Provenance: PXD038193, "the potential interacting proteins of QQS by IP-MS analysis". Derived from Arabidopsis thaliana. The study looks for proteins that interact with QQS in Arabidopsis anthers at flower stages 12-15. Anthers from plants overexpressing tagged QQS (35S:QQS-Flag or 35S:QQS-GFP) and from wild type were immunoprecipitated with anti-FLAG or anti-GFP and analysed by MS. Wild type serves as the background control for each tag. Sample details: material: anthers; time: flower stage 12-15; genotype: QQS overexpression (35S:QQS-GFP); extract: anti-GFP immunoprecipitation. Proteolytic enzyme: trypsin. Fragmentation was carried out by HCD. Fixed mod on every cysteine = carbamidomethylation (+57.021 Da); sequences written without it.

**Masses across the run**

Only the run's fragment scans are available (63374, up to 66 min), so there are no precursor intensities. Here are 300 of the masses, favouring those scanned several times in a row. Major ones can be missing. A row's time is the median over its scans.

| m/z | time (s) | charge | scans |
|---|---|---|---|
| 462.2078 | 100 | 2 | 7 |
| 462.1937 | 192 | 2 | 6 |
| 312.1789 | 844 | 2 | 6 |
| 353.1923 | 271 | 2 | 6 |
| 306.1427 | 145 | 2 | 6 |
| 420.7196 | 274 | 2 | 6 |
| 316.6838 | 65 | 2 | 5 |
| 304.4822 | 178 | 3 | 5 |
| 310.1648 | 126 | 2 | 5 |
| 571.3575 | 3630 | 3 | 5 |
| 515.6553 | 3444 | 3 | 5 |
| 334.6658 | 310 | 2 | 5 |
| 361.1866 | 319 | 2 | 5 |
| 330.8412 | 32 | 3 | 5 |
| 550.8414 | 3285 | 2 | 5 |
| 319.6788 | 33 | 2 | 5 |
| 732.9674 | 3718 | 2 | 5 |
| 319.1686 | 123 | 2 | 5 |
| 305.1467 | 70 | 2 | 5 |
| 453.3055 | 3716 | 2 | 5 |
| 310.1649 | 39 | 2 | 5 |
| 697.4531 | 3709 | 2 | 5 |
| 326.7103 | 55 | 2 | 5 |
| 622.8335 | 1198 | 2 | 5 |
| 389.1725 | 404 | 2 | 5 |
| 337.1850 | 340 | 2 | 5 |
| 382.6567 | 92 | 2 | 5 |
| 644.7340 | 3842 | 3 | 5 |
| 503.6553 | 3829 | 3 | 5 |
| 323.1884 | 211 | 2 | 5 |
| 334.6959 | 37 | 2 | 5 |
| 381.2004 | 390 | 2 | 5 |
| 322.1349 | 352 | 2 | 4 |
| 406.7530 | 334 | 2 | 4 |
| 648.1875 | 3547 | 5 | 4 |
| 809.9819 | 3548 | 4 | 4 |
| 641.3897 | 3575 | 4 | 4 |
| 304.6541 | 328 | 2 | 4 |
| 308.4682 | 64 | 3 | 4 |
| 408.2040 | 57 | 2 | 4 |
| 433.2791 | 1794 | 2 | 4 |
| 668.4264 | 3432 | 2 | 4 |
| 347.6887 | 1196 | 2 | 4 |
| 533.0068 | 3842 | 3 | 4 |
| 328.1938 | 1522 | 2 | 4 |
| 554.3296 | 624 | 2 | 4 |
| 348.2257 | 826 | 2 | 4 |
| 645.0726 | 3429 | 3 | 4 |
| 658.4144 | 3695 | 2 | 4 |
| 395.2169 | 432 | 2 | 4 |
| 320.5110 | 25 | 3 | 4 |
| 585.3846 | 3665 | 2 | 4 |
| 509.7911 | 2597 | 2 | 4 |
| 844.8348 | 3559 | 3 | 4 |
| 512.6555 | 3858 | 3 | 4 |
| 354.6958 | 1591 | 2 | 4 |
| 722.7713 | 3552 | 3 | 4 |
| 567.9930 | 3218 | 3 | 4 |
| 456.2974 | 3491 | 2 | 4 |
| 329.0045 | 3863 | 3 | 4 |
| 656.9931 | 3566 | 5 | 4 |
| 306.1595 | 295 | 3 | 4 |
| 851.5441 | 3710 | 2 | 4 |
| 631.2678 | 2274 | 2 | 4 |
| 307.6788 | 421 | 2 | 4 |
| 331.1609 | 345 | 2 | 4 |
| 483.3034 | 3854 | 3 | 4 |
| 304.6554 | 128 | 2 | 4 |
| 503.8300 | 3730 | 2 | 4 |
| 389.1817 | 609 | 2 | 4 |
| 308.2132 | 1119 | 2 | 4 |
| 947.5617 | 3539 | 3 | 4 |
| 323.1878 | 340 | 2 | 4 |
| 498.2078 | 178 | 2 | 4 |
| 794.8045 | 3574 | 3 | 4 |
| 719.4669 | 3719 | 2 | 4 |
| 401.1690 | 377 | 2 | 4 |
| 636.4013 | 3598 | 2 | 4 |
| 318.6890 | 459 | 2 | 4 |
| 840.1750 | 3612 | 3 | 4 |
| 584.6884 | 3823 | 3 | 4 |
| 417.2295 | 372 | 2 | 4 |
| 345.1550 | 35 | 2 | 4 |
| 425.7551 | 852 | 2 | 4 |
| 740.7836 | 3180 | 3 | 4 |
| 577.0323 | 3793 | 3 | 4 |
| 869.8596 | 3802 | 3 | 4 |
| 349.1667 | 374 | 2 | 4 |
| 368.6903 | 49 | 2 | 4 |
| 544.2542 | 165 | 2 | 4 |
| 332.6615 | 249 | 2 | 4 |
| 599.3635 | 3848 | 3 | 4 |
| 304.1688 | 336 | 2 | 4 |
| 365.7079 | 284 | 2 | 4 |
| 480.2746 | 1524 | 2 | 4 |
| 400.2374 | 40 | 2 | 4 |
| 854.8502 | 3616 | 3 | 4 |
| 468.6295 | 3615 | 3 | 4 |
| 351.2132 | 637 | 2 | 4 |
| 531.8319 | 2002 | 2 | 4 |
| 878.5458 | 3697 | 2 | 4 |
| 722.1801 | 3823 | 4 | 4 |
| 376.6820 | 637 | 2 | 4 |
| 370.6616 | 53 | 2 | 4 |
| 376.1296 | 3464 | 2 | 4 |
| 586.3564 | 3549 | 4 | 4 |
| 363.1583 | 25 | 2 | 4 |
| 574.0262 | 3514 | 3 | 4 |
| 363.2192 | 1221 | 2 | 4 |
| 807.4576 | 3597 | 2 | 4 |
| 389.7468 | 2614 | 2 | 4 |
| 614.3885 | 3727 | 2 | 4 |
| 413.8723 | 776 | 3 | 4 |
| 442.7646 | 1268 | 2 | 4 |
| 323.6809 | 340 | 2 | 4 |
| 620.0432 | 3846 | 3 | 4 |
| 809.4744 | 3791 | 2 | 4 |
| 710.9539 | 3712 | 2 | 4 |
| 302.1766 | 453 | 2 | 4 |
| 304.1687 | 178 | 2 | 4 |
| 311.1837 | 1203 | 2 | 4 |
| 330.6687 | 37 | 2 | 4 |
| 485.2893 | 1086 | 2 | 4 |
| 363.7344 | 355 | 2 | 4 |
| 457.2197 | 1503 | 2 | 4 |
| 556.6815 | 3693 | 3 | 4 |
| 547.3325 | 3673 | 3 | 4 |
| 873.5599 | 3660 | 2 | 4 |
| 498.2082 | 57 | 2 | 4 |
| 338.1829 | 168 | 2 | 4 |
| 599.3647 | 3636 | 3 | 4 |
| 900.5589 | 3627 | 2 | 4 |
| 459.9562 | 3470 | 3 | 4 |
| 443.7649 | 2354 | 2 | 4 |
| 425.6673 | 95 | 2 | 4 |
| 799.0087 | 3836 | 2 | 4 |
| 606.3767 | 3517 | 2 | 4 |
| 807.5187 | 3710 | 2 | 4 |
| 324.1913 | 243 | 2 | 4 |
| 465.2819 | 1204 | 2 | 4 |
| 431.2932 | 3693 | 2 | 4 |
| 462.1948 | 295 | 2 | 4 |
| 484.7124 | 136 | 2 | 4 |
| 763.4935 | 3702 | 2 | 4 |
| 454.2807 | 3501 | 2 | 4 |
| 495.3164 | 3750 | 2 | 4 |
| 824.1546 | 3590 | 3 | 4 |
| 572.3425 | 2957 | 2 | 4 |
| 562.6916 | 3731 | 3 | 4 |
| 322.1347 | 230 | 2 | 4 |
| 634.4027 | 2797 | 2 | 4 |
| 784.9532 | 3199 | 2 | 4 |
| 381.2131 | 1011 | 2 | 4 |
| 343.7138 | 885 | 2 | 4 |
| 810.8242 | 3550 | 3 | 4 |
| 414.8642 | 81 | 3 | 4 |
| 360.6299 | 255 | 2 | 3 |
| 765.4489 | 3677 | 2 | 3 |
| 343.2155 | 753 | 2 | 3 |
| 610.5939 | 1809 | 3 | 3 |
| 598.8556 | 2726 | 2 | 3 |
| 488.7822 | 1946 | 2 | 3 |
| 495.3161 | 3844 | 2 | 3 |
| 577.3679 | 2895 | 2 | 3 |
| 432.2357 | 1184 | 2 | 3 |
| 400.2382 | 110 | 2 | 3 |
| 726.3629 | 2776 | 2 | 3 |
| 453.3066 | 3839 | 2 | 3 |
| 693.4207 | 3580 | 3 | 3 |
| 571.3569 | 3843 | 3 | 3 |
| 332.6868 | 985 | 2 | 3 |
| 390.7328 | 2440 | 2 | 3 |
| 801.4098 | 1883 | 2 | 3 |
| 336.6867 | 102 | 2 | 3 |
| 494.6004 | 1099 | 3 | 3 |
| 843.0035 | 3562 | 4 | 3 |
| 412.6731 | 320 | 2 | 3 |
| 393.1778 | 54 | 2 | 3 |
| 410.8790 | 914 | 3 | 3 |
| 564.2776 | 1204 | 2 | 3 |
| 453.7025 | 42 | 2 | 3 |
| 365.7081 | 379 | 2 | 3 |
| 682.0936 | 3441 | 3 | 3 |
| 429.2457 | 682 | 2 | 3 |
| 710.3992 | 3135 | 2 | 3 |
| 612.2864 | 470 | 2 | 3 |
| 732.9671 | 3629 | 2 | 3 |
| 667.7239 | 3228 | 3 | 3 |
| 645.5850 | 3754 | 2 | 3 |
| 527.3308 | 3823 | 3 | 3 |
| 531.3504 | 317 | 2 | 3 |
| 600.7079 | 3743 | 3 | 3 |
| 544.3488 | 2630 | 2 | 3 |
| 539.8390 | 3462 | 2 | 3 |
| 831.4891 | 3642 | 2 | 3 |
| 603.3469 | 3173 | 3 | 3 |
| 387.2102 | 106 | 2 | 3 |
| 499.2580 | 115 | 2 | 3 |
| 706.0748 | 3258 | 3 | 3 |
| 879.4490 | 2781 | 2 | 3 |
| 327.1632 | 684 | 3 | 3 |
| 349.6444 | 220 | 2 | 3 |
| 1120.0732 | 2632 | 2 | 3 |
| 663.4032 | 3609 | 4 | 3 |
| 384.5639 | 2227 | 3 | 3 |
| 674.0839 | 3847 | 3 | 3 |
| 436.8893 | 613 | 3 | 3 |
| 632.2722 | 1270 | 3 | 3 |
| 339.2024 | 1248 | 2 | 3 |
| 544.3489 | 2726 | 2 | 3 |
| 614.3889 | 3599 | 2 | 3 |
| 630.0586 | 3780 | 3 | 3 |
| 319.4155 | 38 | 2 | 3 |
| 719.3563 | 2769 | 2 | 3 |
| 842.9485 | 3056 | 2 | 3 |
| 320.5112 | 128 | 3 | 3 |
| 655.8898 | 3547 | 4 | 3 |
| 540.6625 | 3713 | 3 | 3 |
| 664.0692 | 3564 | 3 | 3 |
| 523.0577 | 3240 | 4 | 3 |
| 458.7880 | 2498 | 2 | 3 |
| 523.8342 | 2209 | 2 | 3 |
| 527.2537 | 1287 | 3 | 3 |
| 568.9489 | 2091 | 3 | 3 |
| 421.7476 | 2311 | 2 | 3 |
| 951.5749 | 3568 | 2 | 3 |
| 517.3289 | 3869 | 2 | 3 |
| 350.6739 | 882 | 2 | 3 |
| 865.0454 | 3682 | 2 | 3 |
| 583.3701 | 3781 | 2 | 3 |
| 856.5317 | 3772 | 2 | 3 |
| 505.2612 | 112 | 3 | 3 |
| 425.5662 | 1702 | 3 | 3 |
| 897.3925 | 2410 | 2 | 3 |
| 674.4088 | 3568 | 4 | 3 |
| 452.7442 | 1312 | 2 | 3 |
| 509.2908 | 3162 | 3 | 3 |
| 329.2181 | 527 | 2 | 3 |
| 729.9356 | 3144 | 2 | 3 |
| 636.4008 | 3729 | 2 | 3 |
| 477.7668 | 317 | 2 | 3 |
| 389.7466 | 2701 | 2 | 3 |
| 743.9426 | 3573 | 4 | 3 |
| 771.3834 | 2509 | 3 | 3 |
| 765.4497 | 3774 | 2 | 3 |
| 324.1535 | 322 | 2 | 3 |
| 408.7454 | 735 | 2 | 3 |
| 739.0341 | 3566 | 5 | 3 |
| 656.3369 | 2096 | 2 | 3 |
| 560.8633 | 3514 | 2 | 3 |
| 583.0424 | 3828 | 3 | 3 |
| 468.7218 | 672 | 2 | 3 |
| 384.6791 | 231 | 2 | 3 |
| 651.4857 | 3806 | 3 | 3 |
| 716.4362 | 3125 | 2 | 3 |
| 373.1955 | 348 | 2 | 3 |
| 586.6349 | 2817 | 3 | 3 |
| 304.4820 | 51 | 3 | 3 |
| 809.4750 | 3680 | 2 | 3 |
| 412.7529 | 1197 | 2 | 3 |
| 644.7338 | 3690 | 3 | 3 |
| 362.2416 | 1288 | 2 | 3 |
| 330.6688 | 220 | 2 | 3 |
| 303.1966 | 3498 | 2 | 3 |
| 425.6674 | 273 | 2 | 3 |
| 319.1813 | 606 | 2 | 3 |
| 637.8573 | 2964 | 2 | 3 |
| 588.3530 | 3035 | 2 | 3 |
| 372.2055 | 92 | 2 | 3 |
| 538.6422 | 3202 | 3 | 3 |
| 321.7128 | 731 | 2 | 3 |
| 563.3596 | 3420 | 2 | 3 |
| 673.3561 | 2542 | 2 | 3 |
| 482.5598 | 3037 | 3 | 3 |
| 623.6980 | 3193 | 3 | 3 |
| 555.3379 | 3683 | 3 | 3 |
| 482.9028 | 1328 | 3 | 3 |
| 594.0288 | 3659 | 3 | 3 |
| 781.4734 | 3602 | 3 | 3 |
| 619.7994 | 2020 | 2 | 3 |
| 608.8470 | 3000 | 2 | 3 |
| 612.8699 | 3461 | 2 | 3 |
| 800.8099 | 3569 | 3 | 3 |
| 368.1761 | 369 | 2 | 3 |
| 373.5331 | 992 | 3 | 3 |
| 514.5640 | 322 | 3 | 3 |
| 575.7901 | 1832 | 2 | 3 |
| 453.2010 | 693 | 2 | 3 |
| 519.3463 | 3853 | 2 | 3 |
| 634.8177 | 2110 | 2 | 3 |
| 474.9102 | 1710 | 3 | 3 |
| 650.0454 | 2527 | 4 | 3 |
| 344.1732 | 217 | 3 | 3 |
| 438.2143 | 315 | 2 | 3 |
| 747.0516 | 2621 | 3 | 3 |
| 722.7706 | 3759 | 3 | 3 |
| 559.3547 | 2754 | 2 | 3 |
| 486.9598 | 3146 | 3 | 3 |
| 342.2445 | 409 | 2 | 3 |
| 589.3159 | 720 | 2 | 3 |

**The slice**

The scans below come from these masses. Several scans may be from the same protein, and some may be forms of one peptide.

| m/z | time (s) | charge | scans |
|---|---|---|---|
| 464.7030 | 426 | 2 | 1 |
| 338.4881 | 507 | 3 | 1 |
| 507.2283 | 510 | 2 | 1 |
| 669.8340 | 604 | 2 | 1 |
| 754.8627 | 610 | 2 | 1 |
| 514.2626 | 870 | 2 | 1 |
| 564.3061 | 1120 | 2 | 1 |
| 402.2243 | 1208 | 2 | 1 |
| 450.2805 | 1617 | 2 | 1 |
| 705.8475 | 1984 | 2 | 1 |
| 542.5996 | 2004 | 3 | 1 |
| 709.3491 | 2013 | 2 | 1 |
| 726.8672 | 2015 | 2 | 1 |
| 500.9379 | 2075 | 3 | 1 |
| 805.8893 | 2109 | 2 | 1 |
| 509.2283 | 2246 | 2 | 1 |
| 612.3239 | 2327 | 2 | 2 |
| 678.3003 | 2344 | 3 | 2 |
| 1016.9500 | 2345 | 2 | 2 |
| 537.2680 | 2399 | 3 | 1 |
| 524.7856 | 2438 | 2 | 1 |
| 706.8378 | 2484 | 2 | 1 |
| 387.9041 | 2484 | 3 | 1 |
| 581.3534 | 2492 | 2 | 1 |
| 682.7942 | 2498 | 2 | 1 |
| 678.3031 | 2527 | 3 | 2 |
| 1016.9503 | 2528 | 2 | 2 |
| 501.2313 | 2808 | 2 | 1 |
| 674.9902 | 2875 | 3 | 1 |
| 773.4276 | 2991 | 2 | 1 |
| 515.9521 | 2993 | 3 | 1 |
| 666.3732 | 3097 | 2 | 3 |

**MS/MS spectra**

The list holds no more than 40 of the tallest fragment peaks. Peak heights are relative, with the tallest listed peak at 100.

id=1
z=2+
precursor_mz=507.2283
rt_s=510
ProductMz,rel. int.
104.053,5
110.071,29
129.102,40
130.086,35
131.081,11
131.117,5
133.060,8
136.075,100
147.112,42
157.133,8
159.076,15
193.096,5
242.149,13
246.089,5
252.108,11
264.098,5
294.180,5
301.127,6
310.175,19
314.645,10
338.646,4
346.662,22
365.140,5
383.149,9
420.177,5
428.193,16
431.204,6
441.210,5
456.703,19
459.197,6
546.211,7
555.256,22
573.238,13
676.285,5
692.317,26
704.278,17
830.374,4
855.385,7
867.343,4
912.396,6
Ions assigned: 147.112 (y1), 310.175 (y2), 441.210 (y3), 555.256 (y4), 692.317 (y5), 346.662 (y5^2), 855.385 (y6), 428.193 (y6^2), 912.396 (y7), 456.703 (y7^2), 159.076 (b2), 459.197 (b4), 573.238 (b5), 704.278 (b6), 867.343 (b7), 129.102 (y1-18), 130.086 (y1-17), 131.081 (a2), 431.204 (a4), 676.285 (a6), 246.089 (NM internal), 252.108 (HN internal), 301.127 (YH internal), 383.149 (HNM internal), 546.211 (YHNM internal), 104.053 (immonium M), 110.071 (immonium H), 136.075 (immonium Y)
Proposed peptide: TGYHNMYK
Probability: 0.99
Competing matches: none in contention

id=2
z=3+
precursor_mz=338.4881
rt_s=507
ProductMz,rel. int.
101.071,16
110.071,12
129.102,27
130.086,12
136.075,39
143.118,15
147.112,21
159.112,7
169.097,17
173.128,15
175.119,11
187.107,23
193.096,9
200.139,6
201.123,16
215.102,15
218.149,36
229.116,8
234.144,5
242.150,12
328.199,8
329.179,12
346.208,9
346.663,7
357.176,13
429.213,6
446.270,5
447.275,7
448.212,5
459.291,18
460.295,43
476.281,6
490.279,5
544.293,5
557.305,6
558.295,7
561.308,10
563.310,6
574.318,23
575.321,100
Ions assigned: 147.112 (y1), 346.663 (y5^2), 129.102 (y1-18), 130.086 (y1-17), 110.071 (immonium H), 136.075 (immonium Y)
Proposed peptide: TGYHNMYK
Probability: 0.90
Competing matches: none in contention

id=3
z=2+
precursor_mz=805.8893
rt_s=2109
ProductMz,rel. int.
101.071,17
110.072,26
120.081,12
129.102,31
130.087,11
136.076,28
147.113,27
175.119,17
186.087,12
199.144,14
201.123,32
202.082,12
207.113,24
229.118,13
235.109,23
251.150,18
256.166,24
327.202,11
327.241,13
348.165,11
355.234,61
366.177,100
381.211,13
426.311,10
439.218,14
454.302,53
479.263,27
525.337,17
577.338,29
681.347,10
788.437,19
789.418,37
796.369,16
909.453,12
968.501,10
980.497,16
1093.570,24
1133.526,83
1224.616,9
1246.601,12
Ions assigned: 147.113 (y1), 439.218 (y3), 681.347 (y5), 796.369 (y6), 909.453 (y7), 980.497 (y8), 1093.570 (y9), 1224.616 (y10), 202.082 (b2), 129.102 (y1-18), 130.087 (y1-17), 101.071 (immonium Q), 136.076 (immonium Y)
Proposed peptide: SNGQMLAIN(deam)EIYEK
Probability: 0.99
Competing matches: none in contention

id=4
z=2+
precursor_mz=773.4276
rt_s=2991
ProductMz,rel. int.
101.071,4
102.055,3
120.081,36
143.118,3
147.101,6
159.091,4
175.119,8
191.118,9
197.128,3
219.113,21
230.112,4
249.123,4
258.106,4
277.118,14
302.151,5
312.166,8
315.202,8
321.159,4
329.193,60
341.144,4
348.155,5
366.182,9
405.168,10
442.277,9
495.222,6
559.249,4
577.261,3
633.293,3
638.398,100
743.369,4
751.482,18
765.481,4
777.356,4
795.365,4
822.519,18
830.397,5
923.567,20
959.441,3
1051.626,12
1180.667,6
Ions assigned: 175.119 (y1), 329.193 (y3), 442.277 (y4), 638.398 (y6), 751.482 (y7), 822.519 (y8), 923.567 (y9), 1051.626 (y10), 1180.667 (y11), 219.113 (b2), 366.182 (b3), 495.222 (b4), 795.365 (b7), 312.166 (y3-17), 777.356 (b7-18), 191.118 (a2), 197.128 (PV internal), 230.112 (QT internal), 249.123 (FE-28 internal), 258.106 (EQ internal), 277.118 (FE internal), 348.155 (AFE internal), 101.071 (immonium Q), 102.055 (immonium E), 120.081 (immonium F)
Proposed peptide: FAFEQTAIPVIPGR
Probability: 0.99
Competing matches: none in contention

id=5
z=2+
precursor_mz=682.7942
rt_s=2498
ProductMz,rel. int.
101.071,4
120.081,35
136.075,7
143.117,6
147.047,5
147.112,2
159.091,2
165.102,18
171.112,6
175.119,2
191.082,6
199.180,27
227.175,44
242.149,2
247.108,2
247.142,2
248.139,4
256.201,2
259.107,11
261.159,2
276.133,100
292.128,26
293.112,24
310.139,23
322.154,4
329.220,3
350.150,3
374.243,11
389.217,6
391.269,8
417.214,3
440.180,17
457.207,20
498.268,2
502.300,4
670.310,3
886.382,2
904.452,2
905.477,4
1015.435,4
Ions assigned: 147.112 (y1), 498.268 (y4), 886.382 (y8), 1015.435 (y9), 350.150 (b2), 322.154 (a2), 120.081 (immonium F), 136.075 (immonium Y), 159.091 (immonium W)
Proposed peptide: YWEASDDFGFK
Probability: 0.90
Competing matches: none in contention

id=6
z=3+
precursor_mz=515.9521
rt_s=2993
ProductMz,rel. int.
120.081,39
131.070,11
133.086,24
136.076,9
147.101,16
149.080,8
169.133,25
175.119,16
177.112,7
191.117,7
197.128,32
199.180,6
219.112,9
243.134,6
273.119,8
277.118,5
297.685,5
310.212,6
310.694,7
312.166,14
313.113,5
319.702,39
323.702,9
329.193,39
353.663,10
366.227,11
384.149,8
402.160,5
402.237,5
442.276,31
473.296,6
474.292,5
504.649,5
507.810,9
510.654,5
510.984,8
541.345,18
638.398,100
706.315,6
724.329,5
The same neutral mass as scan 4, in a different charge state and at about the same time. Recurring here: scan 4's b2, y1, y3, y4 and y6.
Ions assigned: 175.119 (y1), 329.193 (y3), 442.276 (y4), 541.345 (y5), 638.398 (y6), 319.702 (y6^2), 219.112 (b2), 724.329 (b6), 312.166 (y3-17), 706.315 (b6-18), 191.117 (a2), 169.133 (PV-28 internal), 197.128 (PV internal), 277.118 (FE internal), 310.212 (IPV internal), 120.081 (immonium F)
Proposed peptide: FAFEQTAIPVIPGR
Probability: 0.99
Competing matches: none in contention

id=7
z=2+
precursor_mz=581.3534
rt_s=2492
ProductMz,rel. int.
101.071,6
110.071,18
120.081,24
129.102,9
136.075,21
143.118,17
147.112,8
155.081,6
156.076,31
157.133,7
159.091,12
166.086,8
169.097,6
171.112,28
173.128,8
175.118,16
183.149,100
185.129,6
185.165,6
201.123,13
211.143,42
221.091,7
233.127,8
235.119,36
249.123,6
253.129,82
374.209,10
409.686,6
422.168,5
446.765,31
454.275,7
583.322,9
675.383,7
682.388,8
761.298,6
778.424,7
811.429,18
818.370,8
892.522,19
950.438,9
Ions assigned: 147.112 (y1), 454.275 (y4), 682.388 (y6), 892.522 (y8), 446.765 (y8^2), 171.112 (b2), 129.102 (y1-18), 201.123 (y2-17), 143.118 (a2), 675.383 (PLLDHV internal), 110.071 (immonium H)
Proposed peptide: GLVPLLDHVAK
Probability: 0.98
Competing matches: none in contention

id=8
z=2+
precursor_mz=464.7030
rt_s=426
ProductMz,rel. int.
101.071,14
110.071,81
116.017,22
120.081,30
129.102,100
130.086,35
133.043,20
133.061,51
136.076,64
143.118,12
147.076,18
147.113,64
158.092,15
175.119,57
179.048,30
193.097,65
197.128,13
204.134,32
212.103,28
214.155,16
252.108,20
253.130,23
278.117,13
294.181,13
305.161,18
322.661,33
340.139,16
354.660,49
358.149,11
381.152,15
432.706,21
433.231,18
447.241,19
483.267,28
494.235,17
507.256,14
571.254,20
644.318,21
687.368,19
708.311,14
Ions assigned: 147.113 (y1), 571.254 (y4), 708.311 (y5), 354.660 (y5^2), 358.149 (b3), 129.102 (y1-18), 130.086 (y1-17), 507.256 (y4-64), 644.318 (y5-64), 322.661 (y5-64^2), 340.139 (b3-18), 193.097 (a2), 432.706 (precursor-64^2), 110.071 (immonium H), 136.076 (immonium Y)
Proposed peptide: GYHNM(ox)YK
Probability: 0.95
Competing matches: none in contention

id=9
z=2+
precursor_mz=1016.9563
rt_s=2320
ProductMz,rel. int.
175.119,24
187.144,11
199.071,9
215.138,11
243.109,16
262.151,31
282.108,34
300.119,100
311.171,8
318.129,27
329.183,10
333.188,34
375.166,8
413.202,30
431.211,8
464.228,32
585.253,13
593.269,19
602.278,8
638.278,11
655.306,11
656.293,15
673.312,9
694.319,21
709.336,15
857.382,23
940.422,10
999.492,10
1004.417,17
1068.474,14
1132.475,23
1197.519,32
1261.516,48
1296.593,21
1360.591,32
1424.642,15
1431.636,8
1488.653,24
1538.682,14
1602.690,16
Ions assigned: 175.119 (y1), 262.151 (y2), 333.188 (y3), 464.228 (y4), 593.269 (y5), 694.319 (y6), 857.382 (y7), 1004.417 (y8), 1132.475 (y9), 1261.516 (y10), 1360.591 (y11), 1488.653 (y13), 1602.690 (y14), 318.129 (b3), 431.211 (b4), 602.278 (b6), 673.312 (b7), 940.422 (y8-64), 1068.474 (y9-64), 1197.519 (y10-64), 1296.593 (y11-64), 1424.642 (y13-64), 1538.682 (y14-64), 199.071 (b2-18), 300.119 (b3-18), 413.202 (b4-18), 585.253 (b6-17), 655.306 (b7-18), 656.293 (b7-17), 187.144 (TL-28 internal), 215.138 (TL internal), 243.109 (NGA internal), 311.171 (TLN-18 internal), 329.183 (TLN internal)
Proposed peptide: DTTLNGAVEQM(ox)YTEMASR
Probability: 0.99
Competing matches: none in contention

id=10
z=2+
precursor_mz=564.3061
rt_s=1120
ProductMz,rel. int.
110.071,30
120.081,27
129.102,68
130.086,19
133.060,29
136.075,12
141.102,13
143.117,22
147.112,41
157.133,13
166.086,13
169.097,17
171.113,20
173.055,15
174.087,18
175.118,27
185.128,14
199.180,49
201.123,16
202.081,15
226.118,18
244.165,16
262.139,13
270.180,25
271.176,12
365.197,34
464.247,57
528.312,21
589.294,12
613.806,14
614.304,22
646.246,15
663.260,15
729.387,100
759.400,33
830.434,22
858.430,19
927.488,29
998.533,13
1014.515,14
Ions assigned: 175.118 (y1), 729.387 (y6), 365.197 (y6^2), 858.430 (y7), 1014.515 (y9), 171.113 (b2), 270.180 (b3), 143.117 (a2)
Proposed peptide: LGVEPQEVTR
Probability: 0.99
Competing matches: none in contention

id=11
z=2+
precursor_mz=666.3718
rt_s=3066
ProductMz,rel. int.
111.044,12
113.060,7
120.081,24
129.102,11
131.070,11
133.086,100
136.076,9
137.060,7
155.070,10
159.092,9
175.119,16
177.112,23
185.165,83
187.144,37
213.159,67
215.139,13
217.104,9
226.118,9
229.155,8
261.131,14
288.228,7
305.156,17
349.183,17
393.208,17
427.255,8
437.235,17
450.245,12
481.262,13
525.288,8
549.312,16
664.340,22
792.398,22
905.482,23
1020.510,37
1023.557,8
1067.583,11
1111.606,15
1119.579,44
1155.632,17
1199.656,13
Ions assigned: 175.119 (y1), 450.245 (y3), 549.312 (y4), 664.340 (y5), 792.398 (y6), 905.482 (y7), 1020.510 (y8), 1119.579 (y9), 213.159 (b2), 427.255 (b4), 185.165 (a2), 120.081 (immonium F)
Proposed peptide: LVVDLQDVFQR
Probability: 0.99
Competing matches: none in contention

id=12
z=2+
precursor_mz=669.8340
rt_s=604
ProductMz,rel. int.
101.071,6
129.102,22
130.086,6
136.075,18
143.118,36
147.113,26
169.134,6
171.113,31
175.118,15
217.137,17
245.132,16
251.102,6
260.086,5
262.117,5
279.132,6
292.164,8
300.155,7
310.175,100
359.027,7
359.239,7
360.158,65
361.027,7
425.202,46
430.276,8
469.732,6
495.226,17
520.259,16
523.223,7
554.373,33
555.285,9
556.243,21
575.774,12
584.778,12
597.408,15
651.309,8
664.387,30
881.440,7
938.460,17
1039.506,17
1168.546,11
Ions assigned: 175.118 (y1), 359.239 (y3), 430.276 (y4), 664.387 (y6), 881.440 (y8), 938.460 (y9), 469.732 (y9^2), 1039.506 (y10), 520.259 (y10^2), 1168.546 (y11), 584.778 (y11^2), 171.113 (b2), 300.155 (b3), 575.774 (y11-18^2), 143.118 (a2)
Proposed peptide: AVETGGCPHAAIR
Probability: 0.99
Competing matches: none in contention

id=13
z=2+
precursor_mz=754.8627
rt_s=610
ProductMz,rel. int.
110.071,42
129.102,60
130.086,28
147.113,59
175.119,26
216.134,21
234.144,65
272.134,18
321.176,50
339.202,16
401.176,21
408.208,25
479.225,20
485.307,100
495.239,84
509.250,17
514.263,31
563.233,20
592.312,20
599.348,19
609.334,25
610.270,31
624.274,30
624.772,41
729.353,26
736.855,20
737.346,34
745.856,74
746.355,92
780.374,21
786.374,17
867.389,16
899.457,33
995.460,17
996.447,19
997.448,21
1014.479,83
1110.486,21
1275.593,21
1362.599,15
Ions assigned: 147.113 (y1), 234.144 (y2), 321.176 (y3), 408.208 (y4), 495.239 (y5), 610.270 (y6), 780.374 (y8), 995.460 (y10), 272.134 (b2), 401.176 (b3), 514.263 (b4), 729.353 (b6), 786.374 (b7), 899.457 (b8), 1014.479 (b9), 1275.593 (b12), 1362.599 (b13), 129.102 (y1-18), 130.086 (y1-17), 216.134 (y2-18), 997.448 (b9-17), 745.856 (precursor-18^2), 746.355 (precursor-17^2)
Proposed peptide: RDEISQGIDSSSSK
Probability: 0.99
Competing matches: none in contention

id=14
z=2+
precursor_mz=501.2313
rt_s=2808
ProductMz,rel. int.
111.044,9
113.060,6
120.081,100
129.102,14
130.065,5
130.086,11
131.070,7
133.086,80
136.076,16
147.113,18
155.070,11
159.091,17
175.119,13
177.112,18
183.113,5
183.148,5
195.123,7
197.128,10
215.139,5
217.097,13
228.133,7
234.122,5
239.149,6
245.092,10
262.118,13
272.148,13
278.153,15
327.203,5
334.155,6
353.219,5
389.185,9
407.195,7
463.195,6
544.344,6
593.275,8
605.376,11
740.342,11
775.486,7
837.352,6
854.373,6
Ions assigned: 147.113 (y1), 278.153 (y2), 407.195 (y3), 593.275 (y4), 740.342 (y5), 262.118 (b2), 129.102 (y1-18), 130.086 (y1-17), 389.185 (y3-18), 245.092 (b2-17), 234.122 (a2), 334.155 (FW internal), 463.195 (FWE internal), 120.081 (immonium F), 159.091 (immonium W)
Proposed peptide: FNFWEMK
Probability: 0.99
Competing matches: none in contention

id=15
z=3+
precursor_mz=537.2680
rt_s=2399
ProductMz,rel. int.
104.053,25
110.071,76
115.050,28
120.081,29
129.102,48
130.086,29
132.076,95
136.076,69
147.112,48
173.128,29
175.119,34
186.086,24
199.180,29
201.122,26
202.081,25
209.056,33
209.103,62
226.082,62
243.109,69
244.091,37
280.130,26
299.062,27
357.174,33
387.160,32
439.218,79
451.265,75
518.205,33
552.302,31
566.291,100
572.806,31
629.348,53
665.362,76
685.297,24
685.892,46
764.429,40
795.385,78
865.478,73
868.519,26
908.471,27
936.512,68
Against scan 3, this peptide measures about 0.98 Da lighter. Shared peaks include scan 3's b2, y1 and y3. Shifted by that mass: scan 3's y6 to 795.385, y7 to 908.471.
Ions assigned: 147.112 (y1), 439.218 (y3), 552.302 (y4), 795.385 (y6), 908.471 (y7), 202.081 (b2), 387.160 (b4), 518.205 (b5), 129.102 (y1-18), 130.086 (y1-17), 685.297 (b7-17), 357.174 (INE internal), 104.053 (immonium M), 136.076 (immonium Y)
Proposed peptide: SNGQMLAINEIYEK
Probability: 0.99
Competing matches: none in contention

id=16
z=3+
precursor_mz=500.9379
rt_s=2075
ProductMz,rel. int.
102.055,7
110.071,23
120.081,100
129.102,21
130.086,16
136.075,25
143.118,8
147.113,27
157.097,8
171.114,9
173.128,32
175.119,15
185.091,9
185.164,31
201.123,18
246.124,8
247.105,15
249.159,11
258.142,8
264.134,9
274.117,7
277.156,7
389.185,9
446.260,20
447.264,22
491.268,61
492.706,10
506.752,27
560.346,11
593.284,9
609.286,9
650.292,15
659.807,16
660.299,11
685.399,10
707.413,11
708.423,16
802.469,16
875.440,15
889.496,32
Ions assigned: 175.119 (y1), 875.440 (y8), 506.752 (y9^2), 185.164 (a2), 102.055 (immonium E), 110.071 (immonium H), 136.075 (immonium Y)
Proposed peptide: LVYLHGAVCEALR
Probability: 0.90
Competing matches: none in contention

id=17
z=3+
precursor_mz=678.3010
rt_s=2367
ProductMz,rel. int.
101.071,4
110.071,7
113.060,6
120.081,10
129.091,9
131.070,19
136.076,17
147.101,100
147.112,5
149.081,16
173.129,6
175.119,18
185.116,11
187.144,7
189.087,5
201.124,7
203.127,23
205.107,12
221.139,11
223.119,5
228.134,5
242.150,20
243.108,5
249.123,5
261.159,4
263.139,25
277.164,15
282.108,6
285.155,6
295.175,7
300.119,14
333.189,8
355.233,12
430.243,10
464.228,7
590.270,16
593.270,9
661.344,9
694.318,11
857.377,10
Same neutral mass as scan 9, in a different charge state. Shared peaks include scan 9's y1, y3, y4, y5, y6 and y7.
Ions assigned: 175.119 (y1), 333.189 (y3), 464.228 (y4), 593.270 (y5), 694.318 (y6), 857.377 (y7), 300.119 (b3-18), 189.087 (a2), 101.071 (immonium Q), 136.076 (immonium Y)
Proposed peptide: DTTLNGAVEQM(ox)YTEMASR
Probability: 0.90
Competing matches: none in contention

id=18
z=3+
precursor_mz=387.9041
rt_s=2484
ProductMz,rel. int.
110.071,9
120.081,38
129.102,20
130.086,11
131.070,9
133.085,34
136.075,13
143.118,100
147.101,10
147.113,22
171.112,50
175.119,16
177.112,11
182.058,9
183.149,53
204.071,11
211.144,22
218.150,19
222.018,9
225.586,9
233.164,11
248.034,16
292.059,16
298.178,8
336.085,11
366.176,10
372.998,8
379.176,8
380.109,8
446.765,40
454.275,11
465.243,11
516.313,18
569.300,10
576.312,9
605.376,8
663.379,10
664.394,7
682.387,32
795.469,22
Same neutral mass as scan 7, at another charge and at about the same time. The peaks in common include that scan's b2, y1, y4, y6 and y8^2.
Ions assigned: 147.113 (y1), 218.150 (y2), 454.275 (y4), 569.300 (y5), 682.387 (y6), 795.469 (y7), 446.765 (y8^2), 298.178 (y8^3), 171.112 (b2), 129.102 (y1-18), 130.086 (y1-17), 143.118 (a2), 183.149 (PL-28 internal), 211.144 (PL internal), 366.176 (LDH internal), 465.243 (LDHV internal), 576.312 (PLLDH internal), 110.071 (immonium H)
Proposed peptide: GLVPLLDHVAK
Probability: 0.99
Competing matches: none in contention

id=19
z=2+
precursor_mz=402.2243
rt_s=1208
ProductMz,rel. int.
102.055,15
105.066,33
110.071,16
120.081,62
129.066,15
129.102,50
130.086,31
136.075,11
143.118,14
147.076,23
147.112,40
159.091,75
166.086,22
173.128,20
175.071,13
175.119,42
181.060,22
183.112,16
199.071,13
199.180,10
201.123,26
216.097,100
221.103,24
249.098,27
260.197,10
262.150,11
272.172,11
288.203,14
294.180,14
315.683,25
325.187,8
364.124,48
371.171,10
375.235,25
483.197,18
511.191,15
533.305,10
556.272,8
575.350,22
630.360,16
Ions assigned: 175.119 (y1), 288.203 (y2), 375.235 (y3), 575.350 (y5)
Proposed peptide: NNSLSLR
Probability: 0.40
Competing matches: anything else, 0.60

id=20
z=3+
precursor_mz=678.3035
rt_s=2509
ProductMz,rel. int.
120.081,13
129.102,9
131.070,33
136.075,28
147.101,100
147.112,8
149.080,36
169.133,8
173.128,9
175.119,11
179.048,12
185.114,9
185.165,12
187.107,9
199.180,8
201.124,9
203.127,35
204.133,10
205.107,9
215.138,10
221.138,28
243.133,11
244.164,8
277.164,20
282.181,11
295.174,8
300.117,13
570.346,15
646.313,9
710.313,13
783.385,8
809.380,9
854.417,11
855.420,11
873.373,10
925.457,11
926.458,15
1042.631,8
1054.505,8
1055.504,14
Ions assigned: 175.119 (y1), 710.313 (y6), 873.373 (y7), 646.313 (y6-64), 809.380 (y7-64), 300.117 (b3-18), 136.075 (immonium Y)
Proposed peptide: DTTLNGAVEQMYTEM(ox)ASR
Probability: 0.60
Competing matches: anything else, 0.40

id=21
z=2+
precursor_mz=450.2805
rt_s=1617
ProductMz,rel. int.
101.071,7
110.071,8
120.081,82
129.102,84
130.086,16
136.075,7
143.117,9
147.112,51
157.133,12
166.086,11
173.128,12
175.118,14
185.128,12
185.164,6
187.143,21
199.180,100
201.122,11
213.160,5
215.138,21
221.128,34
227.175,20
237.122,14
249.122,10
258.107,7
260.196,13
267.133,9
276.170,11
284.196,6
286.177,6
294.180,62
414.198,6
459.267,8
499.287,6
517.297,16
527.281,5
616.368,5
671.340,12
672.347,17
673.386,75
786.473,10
Ions assigned: 147.112 (y1), 260.196 (y2), 517.297 (y5), 616.368 (y6), 673.386 (y7), 786.473 (y8), 227.175 (b2), 284.196 (b3), 129.102 (y1-18), 130.086 (y1-17), 499.287 (y5-18), 199.180 (a2), 258.107 (GAE internal)
Proposed peptide: LIGVGAELK
Probability: 0.95
Competing matches: none in contention

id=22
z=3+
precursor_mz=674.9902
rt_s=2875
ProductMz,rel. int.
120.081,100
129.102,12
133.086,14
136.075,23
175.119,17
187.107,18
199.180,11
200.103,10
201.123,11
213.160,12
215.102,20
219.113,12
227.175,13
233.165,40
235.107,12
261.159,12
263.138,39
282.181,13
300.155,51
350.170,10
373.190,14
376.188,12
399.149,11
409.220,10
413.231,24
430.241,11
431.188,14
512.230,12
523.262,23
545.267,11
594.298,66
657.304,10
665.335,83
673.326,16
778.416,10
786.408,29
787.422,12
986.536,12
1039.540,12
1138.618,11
Ions assigned: 175.119 (y1), 409.220 (y3), 523.262 (y4), 594.298 (y5), 665.335 (y6), 778.416 (y7), 300.155 (b3), 199.180 (LL-28 internal), 227.175 (LL internal), 235.107 (FS internal), 120.081 (immonium F)
Proposed peptide: ADLLLCESGGDNLAANFSR
Probability: 0.90
Competing matches: none in contention
Likely co-fragmented peptide: DVFSIIQDTPGR, charge 2, m/z 674.34; its peaks: 215.102 (b2), 430.241 (y4), 545.267 (y5), 673.326 (y6), 786.408 (y7)

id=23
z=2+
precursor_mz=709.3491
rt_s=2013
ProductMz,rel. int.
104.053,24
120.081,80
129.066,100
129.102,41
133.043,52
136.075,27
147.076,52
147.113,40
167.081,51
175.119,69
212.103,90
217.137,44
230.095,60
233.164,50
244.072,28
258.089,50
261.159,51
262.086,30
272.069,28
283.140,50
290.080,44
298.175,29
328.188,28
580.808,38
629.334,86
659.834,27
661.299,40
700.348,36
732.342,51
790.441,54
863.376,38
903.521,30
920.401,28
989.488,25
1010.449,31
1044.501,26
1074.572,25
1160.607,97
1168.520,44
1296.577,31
Ions assigned: 175.119 (y1), 790.441 (y8), 903.521 (y9), 1160.607 (y11), 580.808 (y11^2), 629.334 (y12^2), 258.089 (b2), 133.043 (a1), 230.095 (a2), 700.348 (precursor-18^2)
Proposed peptide: CPPCISTAVSGLR
Probability: 0.90
Competing matches: none in contention
Likely co-fragmented peptide: ECPNATCGAGTFMASHFDR, charge 3, m/z 710.29; its peaks: 290.080 (b2), 732.342 (y6), 1010.449 (y8), 1168.520 (y10), 1296.577 (y12)

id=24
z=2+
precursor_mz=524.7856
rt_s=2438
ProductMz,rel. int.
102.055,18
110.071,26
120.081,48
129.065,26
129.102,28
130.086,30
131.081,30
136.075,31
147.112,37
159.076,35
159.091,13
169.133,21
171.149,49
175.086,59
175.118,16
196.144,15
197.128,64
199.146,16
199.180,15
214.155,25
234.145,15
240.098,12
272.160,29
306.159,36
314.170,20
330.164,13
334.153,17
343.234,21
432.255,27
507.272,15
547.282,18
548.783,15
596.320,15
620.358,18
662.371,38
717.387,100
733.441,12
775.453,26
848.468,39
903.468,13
Ions assigned: 175.118 (y1)
Proposed peptide: TALMLALCR
Probability: 0.60
Competing matches: anything else, 0.40
Likely co-fragmented peptide: FWGIDSGIR, charge 2, m/z 525.77; its peaks: 334.153 (b2), 432.255 (y4), 547.282 (y5), 717.387 (y7), 903.468 (y8)

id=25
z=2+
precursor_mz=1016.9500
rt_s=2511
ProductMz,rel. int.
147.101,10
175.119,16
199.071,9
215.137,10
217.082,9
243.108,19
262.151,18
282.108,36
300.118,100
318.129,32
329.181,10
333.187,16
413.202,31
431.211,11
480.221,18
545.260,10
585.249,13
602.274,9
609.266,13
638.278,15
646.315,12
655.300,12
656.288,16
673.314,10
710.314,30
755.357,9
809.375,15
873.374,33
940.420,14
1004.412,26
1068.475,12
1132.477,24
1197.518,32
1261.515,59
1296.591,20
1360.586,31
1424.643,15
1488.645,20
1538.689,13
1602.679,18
Same precursor as scan 9, but 3 min later. A modification may sit on another residue here, which would move the fragments between the two sites. Recurring here: that scan's y2, y3, y8, y9, y10, y11, y13 and y14.
Ions assigned: 175.119 (y1), 262.151 (y2), 333.187 (y3), 480.221 (y4), 609.266 (y5), 710.314 (y6), 873.374 (y7), 1004.412 (y8), 1132.477 (y9), 1261.515 (y10), 1360.586 (y11), 1488.645 (y13), 1602.679 (y14), 217.082 (b2), 318.129 (b3), 431.211 (b4), 545.260 (b5), 602.274 (b6), 673.314 (b7), 1424.643 (b13), 646.315 (y6-64), 809.375 (y7-64), 940.420 (y8-64), 1068.475 (y9-64), 1197.518 (y10-64), 1296.591 (y11-64), 1538.689 (y14-64), 199.071 (b2-18), 300.118 (b3-18), 413.202 (b4-18), 585.249 (b6-17), 655.300 (b7-18), 656.288 (b7-17), 755.357 (b8-17), 215.137 (TL internal), 243.108 (NGA internal), 329.181 (TLN internal)
Proposed peptide: DTTLNGAVEQMYTEM(ox)ASR
Probability: 0.99
Competing matches: none in contention

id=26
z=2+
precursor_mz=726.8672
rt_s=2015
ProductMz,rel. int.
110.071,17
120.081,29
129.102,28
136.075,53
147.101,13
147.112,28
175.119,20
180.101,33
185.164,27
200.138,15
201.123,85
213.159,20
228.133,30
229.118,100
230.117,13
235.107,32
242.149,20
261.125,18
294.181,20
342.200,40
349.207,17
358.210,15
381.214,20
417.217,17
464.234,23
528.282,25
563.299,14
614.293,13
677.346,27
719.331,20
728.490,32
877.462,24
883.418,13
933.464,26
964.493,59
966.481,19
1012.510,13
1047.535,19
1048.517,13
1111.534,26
Ions assigned: 147.112 (y1), 349.207 (y3), 464.234 (y4), 563.299 (y5), 677.346 (y6), 877.462 (y8), 964.493 (y9), 1111.534 (y10), 229.118 (b2), 342.200 (b3), 129.102 (y1-18), 1047.535 (y10-64), 201.123 (a2), 200.138 (IN-28 internal), 228.133 (IN internal), 261.125 (LM(ox) internal)
Proposed peptide: DLLM(ox)SSINVDTTK
Probability: 0.99
Competing matches: none in contention

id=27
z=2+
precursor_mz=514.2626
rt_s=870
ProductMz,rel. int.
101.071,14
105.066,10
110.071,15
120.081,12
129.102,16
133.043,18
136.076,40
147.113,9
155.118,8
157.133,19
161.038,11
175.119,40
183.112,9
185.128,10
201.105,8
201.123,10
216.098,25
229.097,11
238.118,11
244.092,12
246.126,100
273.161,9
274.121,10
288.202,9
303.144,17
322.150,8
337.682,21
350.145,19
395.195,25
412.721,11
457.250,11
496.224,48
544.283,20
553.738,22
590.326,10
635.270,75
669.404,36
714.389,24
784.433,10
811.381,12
Ions assigned: 175.119 (y1), 669.404 (y6), 784.433 (y7), 244.092 (b2), 216.098 (a2)
Proposed peptide: NEDPNVLAR
Probability: 0.90
Competing matches: none in contention

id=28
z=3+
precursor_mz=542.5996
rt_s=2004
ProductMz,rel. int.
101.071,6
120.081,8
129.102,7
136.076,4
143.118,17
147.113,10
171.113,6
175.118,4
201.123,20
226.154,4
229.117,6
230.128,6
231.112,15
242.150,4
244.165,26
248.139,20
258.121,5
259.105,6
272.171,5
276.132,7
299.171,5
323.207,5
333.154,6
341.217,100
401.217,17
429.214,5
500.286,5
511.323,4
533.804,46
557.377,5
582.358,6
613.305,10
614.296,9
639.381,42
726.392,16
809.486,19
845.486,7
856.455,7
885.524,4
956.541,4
Ions assigned: 147.113 (y1), 259.105 (b3), 129.102 (y1-18), 231.112 (a3), 101.071 (immonium Q), 136.076 (immonium Y)
Proposed peptide: SNGQM(ox)LAINEIYEK
Probability: 0.45
Competing matches: anything else, 0.55
Likely co-fragmented peptide: QFGIGGALPPK, charge 2, m/z 542.81; its peaks: 244.165 (y2), 276.132 (b2), 333.154 (b3), 341.217 (y3), 582.358 (y6), 639.381 (y7), 809.486 (y9)

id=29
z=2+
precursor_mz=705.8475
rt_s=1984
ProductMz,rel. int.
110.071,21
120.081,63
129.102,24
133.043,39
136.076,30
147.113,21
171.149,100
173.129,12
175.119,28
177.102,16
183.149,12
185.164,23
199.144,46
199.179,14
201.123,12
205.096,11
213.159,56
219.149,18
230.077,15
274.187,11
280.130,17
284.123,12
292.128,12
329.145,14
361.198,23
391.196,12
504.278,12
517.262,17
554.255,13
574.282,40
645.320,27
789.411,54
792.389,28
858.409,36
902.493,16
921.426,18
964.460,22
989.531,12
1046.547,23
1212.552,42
Ions assigned: 147.113 (y1), 517.262 (y5), 574.282 (y6), 645.320 (y7), 792.389 (y8), 921.426 (y9), 1212.552 (y12), 199.144 (b2), 129.102 (y1-18), 201.123 (y2-17), 554.255 (y11-18^2), 171.149 (a2), 177.102 (GF-28 internal), 205.096 (GF internal), 292.128 (SGF internal), 391.196 (VSGF internal), 120.081 (immonium F)
Proposed peptide: VVSGFEFAGPSDAK
Probability: 0.99
Competing matches: none in contention

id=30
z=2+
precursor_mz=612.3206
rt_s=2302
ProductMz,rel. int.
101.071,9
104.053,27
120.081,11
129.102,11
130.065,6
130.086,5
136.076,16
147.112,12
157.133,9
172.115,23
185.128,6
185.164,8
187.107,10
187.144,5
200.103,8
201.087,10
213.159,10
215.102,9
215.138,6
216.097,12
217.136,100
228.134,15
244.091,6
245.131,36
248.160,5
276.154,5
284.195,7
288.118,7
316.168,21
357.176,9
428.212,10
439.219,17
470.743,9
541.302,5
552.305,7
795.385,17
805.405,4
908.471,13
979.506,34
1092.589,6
Relative to scan 15, this peptide measures about 386.16 Da lighter. Shared peaks include scan 15's y1, y3, y4, y6 and y7.
Ions assigned: 147.112 (y1), 276.154 (y2), 439.219 (y3), 552.305 (y4), 795.385 (y6), 908.471 (y7), 979.506 (y8), 1092.589 (y9), 245.131 (b2), 316.168 (b3), 129.102 (y1-18), 130.086 (y1-17), 217.136 (a2), 157.133 (LA-28 internal), 185.128 (LA internal), 216.097 (NE-28 internal), 228.134 (IN internal), 244.091 (NE internal), 357.176 (INE internal), 428.212 (AINE internal), 104.053 (immonium M), 136.076 (immonium Y)
Proposed peptide: MLAINEIYEK
Probability: 0.99
Competing matches: none in contention

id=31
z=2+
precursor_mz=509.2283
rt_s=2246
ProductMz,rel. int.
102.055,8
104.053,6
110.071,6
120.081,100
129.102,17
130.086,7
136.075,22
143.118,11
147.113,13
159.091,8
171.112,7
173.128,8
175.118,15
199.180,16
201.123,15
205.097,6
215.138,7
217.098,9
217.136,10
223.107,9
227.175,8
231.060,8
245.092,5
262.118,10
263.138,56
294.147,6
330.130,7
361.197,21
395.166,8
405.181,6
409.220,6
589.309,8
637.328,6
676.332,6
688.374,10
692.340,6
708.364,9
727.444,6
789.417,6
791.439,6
Compared with scan 14, this peptide measures about 15.99 Da heavier. Shared peaks include scan 14's b2 and y1. Shifted by that mass: scan 14's y2 to 294.147.
Ions assigned: 147.113 (y1), 294.147 (y2), 262.118 (b2), 129.102 (y1-18), 130.086 (y1-17), 405.181 (y3-18), 692.340 (y5-64), 245.092 (b2-17), 102.055 (immonium E), 104.053 (immonium M), 120.081 (immonium F), 159.091 (immonium W)
Proposed peptide: FNFWEM(ox)K
Probability: 0.95
Competing matches: none in contention

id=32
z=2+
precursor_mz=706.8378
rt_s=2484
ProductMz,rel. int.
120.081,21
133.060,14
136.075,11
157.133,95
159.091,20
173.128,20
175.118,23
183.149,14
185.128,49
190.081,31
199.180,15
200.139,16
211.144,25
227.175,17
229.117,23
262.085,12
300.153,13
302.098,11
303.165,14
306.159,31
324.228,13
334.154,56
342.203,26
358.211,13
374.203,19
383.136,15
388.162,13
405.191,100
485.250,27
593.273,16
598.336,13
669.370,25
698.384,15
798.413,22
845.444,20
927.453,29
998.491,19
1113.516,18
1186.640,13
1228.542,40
Ions assigned: 175.118 (y1), 485.250 (y3), 598.336 (y4), 669.370 (y5), 798.413 (y6), 927.453 (y7), 998.491 (y8), 1113.516 (y9), 1228.542 (y10), 185.128 (b2), 300.153 (b3), 157.133 (a2), 229.117 (LD internal), 302.098 (DDA internal), 120.081 (immonium F), 136.075 (immonium Y)
Proposed peptide: ALDDAEEAIFYR
Probability: 0.99
Competing matches: none in contention

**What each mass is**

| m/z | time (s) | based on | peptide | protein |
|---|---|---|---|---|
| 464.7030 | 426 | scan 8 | GYHNM(ox)YK | Urease accessory protein G (A0A7G2EHD2) (or a close relative) |
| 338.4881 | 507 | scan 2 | TGYHNMYK | Urease accessory protein G (A0A7G2EHD2) (or a close relative) |
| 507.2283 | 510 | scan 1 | TGYHNMYK | Urease accessory protein G (A0A7G2EHD2) (or a close relative) |
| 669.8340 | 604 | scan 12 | AVETGGCPHAAIR | Urease accessory protein G (A0A7G2EHD2) |
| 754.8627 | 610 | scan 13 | RDEISQGIDSSSSK | Alkane hydroxylase MAH1-like (A0A654FXF2) |
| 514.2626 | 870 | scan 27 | NEDPNVLAR | Small ribosomal subunit protein mS33 (A0A5S9YBM0) |
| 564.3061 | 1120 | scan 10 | LGVEPQEVTR | CRYD |
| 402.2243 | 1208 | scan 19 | NNSLSLR (only a guess) | RPL15A (or a close relative), if the peptide is right |
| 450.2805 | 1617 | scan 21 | LIGVGAELK | Alkane hydroxylase MAH1-like (A0A654FXF2) |
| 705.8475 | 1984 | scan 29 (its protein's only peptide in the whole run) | VVSGFEFAGPSDAK | Myb/SANT-like DNA-binding domain-containing protein (A0A178VAR5) (rests on one peptide) |
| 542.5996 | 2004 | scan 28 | SNGQM(ox)LAINEIYEK (only a guess) | Urease accessory protein G (A0A7G2EHD2), if the peptide is right |
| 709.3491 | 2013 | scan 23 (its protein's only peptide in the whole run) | CPPCISTAVSGLR | CRRSP29 (or a close relative) (rests on one peptide) |
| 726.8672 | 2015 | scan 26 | DLLM(ox)SSINVDTTK | Alkane hydroxylase MAH1-like (A0A654FXF2) |
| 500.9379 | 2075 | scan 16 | LVYLHGAVCEALR | Alkane hydroxylase MAH1-like (A0A654FXF2) |
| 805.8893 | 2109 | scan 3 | SNGQMLAIN(deam)EIYEK | Urease accessory protein G (A0A7G2EHD2) |
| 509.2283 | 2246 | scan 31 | FNFWEM(ox)K | OVA6 |
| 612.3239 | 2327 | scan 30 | MLAINEIYEK | Urease accessory protein G (A0A7G2EHD2) |
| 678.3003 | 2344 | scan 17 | DTTLNGAVEQM(ox)YTEMASR | Urease accessory protein G (A0A7G2EHD2) (or a close relative) |
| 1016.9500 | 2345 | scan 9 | DTTLNGAVEQM(ox)YTEMASR | Urease accessory protein G (A0A7G2EHD2) (or a close relative) |
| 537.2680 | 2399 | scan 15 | SNGQMLAINEIYEK | Urease accessory protein G (A0A7G2EHD2) |
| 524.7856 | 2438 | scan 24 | TALMLALCR (uncertain) | Urease accessory protein G (A0A7G2EHD2), if the peptide is right |
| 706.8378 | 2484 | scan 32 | ALDDAEEAIFYR | Alkane hydroxylase MAH1-like (A0A654FXF2) |
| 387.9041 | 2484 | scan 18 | GLVPLLDHVAK | Alkane hydroxylase MAH1-like (A0A654FXF2) |
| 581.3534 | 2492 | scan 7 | GLVPLLDHVAK | Alkane hydroxylase MAH1-like (A0A654FXF2) |
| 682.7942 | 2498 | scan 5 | YWEASDDFGFK | LESV |
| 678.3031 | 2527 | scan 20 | DTTLNGAVEQMYTEM(ox)ASR (uncertain) | Urease accessory protein G (A0A7G2EHD2) (or a close relative), if the peptide is right |
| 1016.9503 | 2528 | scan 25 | DTTLNGAVEQMYTEM(ox)ASR | Urease accessory protein G (A0A7G2EHD2) (or a close relative) |
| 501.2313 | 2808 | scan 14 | FNFWEMK | OVA6 |
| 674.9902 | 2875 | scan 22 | ADLLLCESGGDNLAANFSR | Urease accessory protein G (A0A7G2EHD2) |
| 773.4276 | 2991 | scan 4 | FAFEQTAIPVIPGR | OVA6 |
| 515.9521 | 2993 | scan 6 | FAFEQTAIPVIPGR | OVA6 |
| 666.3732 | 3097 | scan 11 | LVVDLQDVFQR | Alkane hydroxylase MAH1-like (A0A654FXF2) |

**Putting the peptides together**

- Scans 1, 2, 3, 8, 9, 12, 15, 17, 22, 25 and 30: 7 peptides of Urease accessory protein G (AT9943_LOCUS8474, A0A7G2EHD2). These scans cover residues 56-69, 87-94, 98-115, 292-304 and 323-341 of its 435 residues. 3 of the peptides could also come from a close relative. Scans 20, 24 and 28 may belong here too.
- Scans 4, 6, 14 and 31: 2 peptides of Proline--tRNA ligase, chloroplastic/mitochondrial (OVA6, Q9FYR6). These scans cover residues 244-257 and 396-402 of its 543 residues.
- Scans 7, 11, 13, 16, 18, 21, 26 and 32: 7 peptides of Alkane hydroxylase MAH1-like (At4g39480, A0A654FXF2). These scans cover residues 155-165, 168-178, 208-219, 232-240, 260-286 and 368-380 of its 516 residues.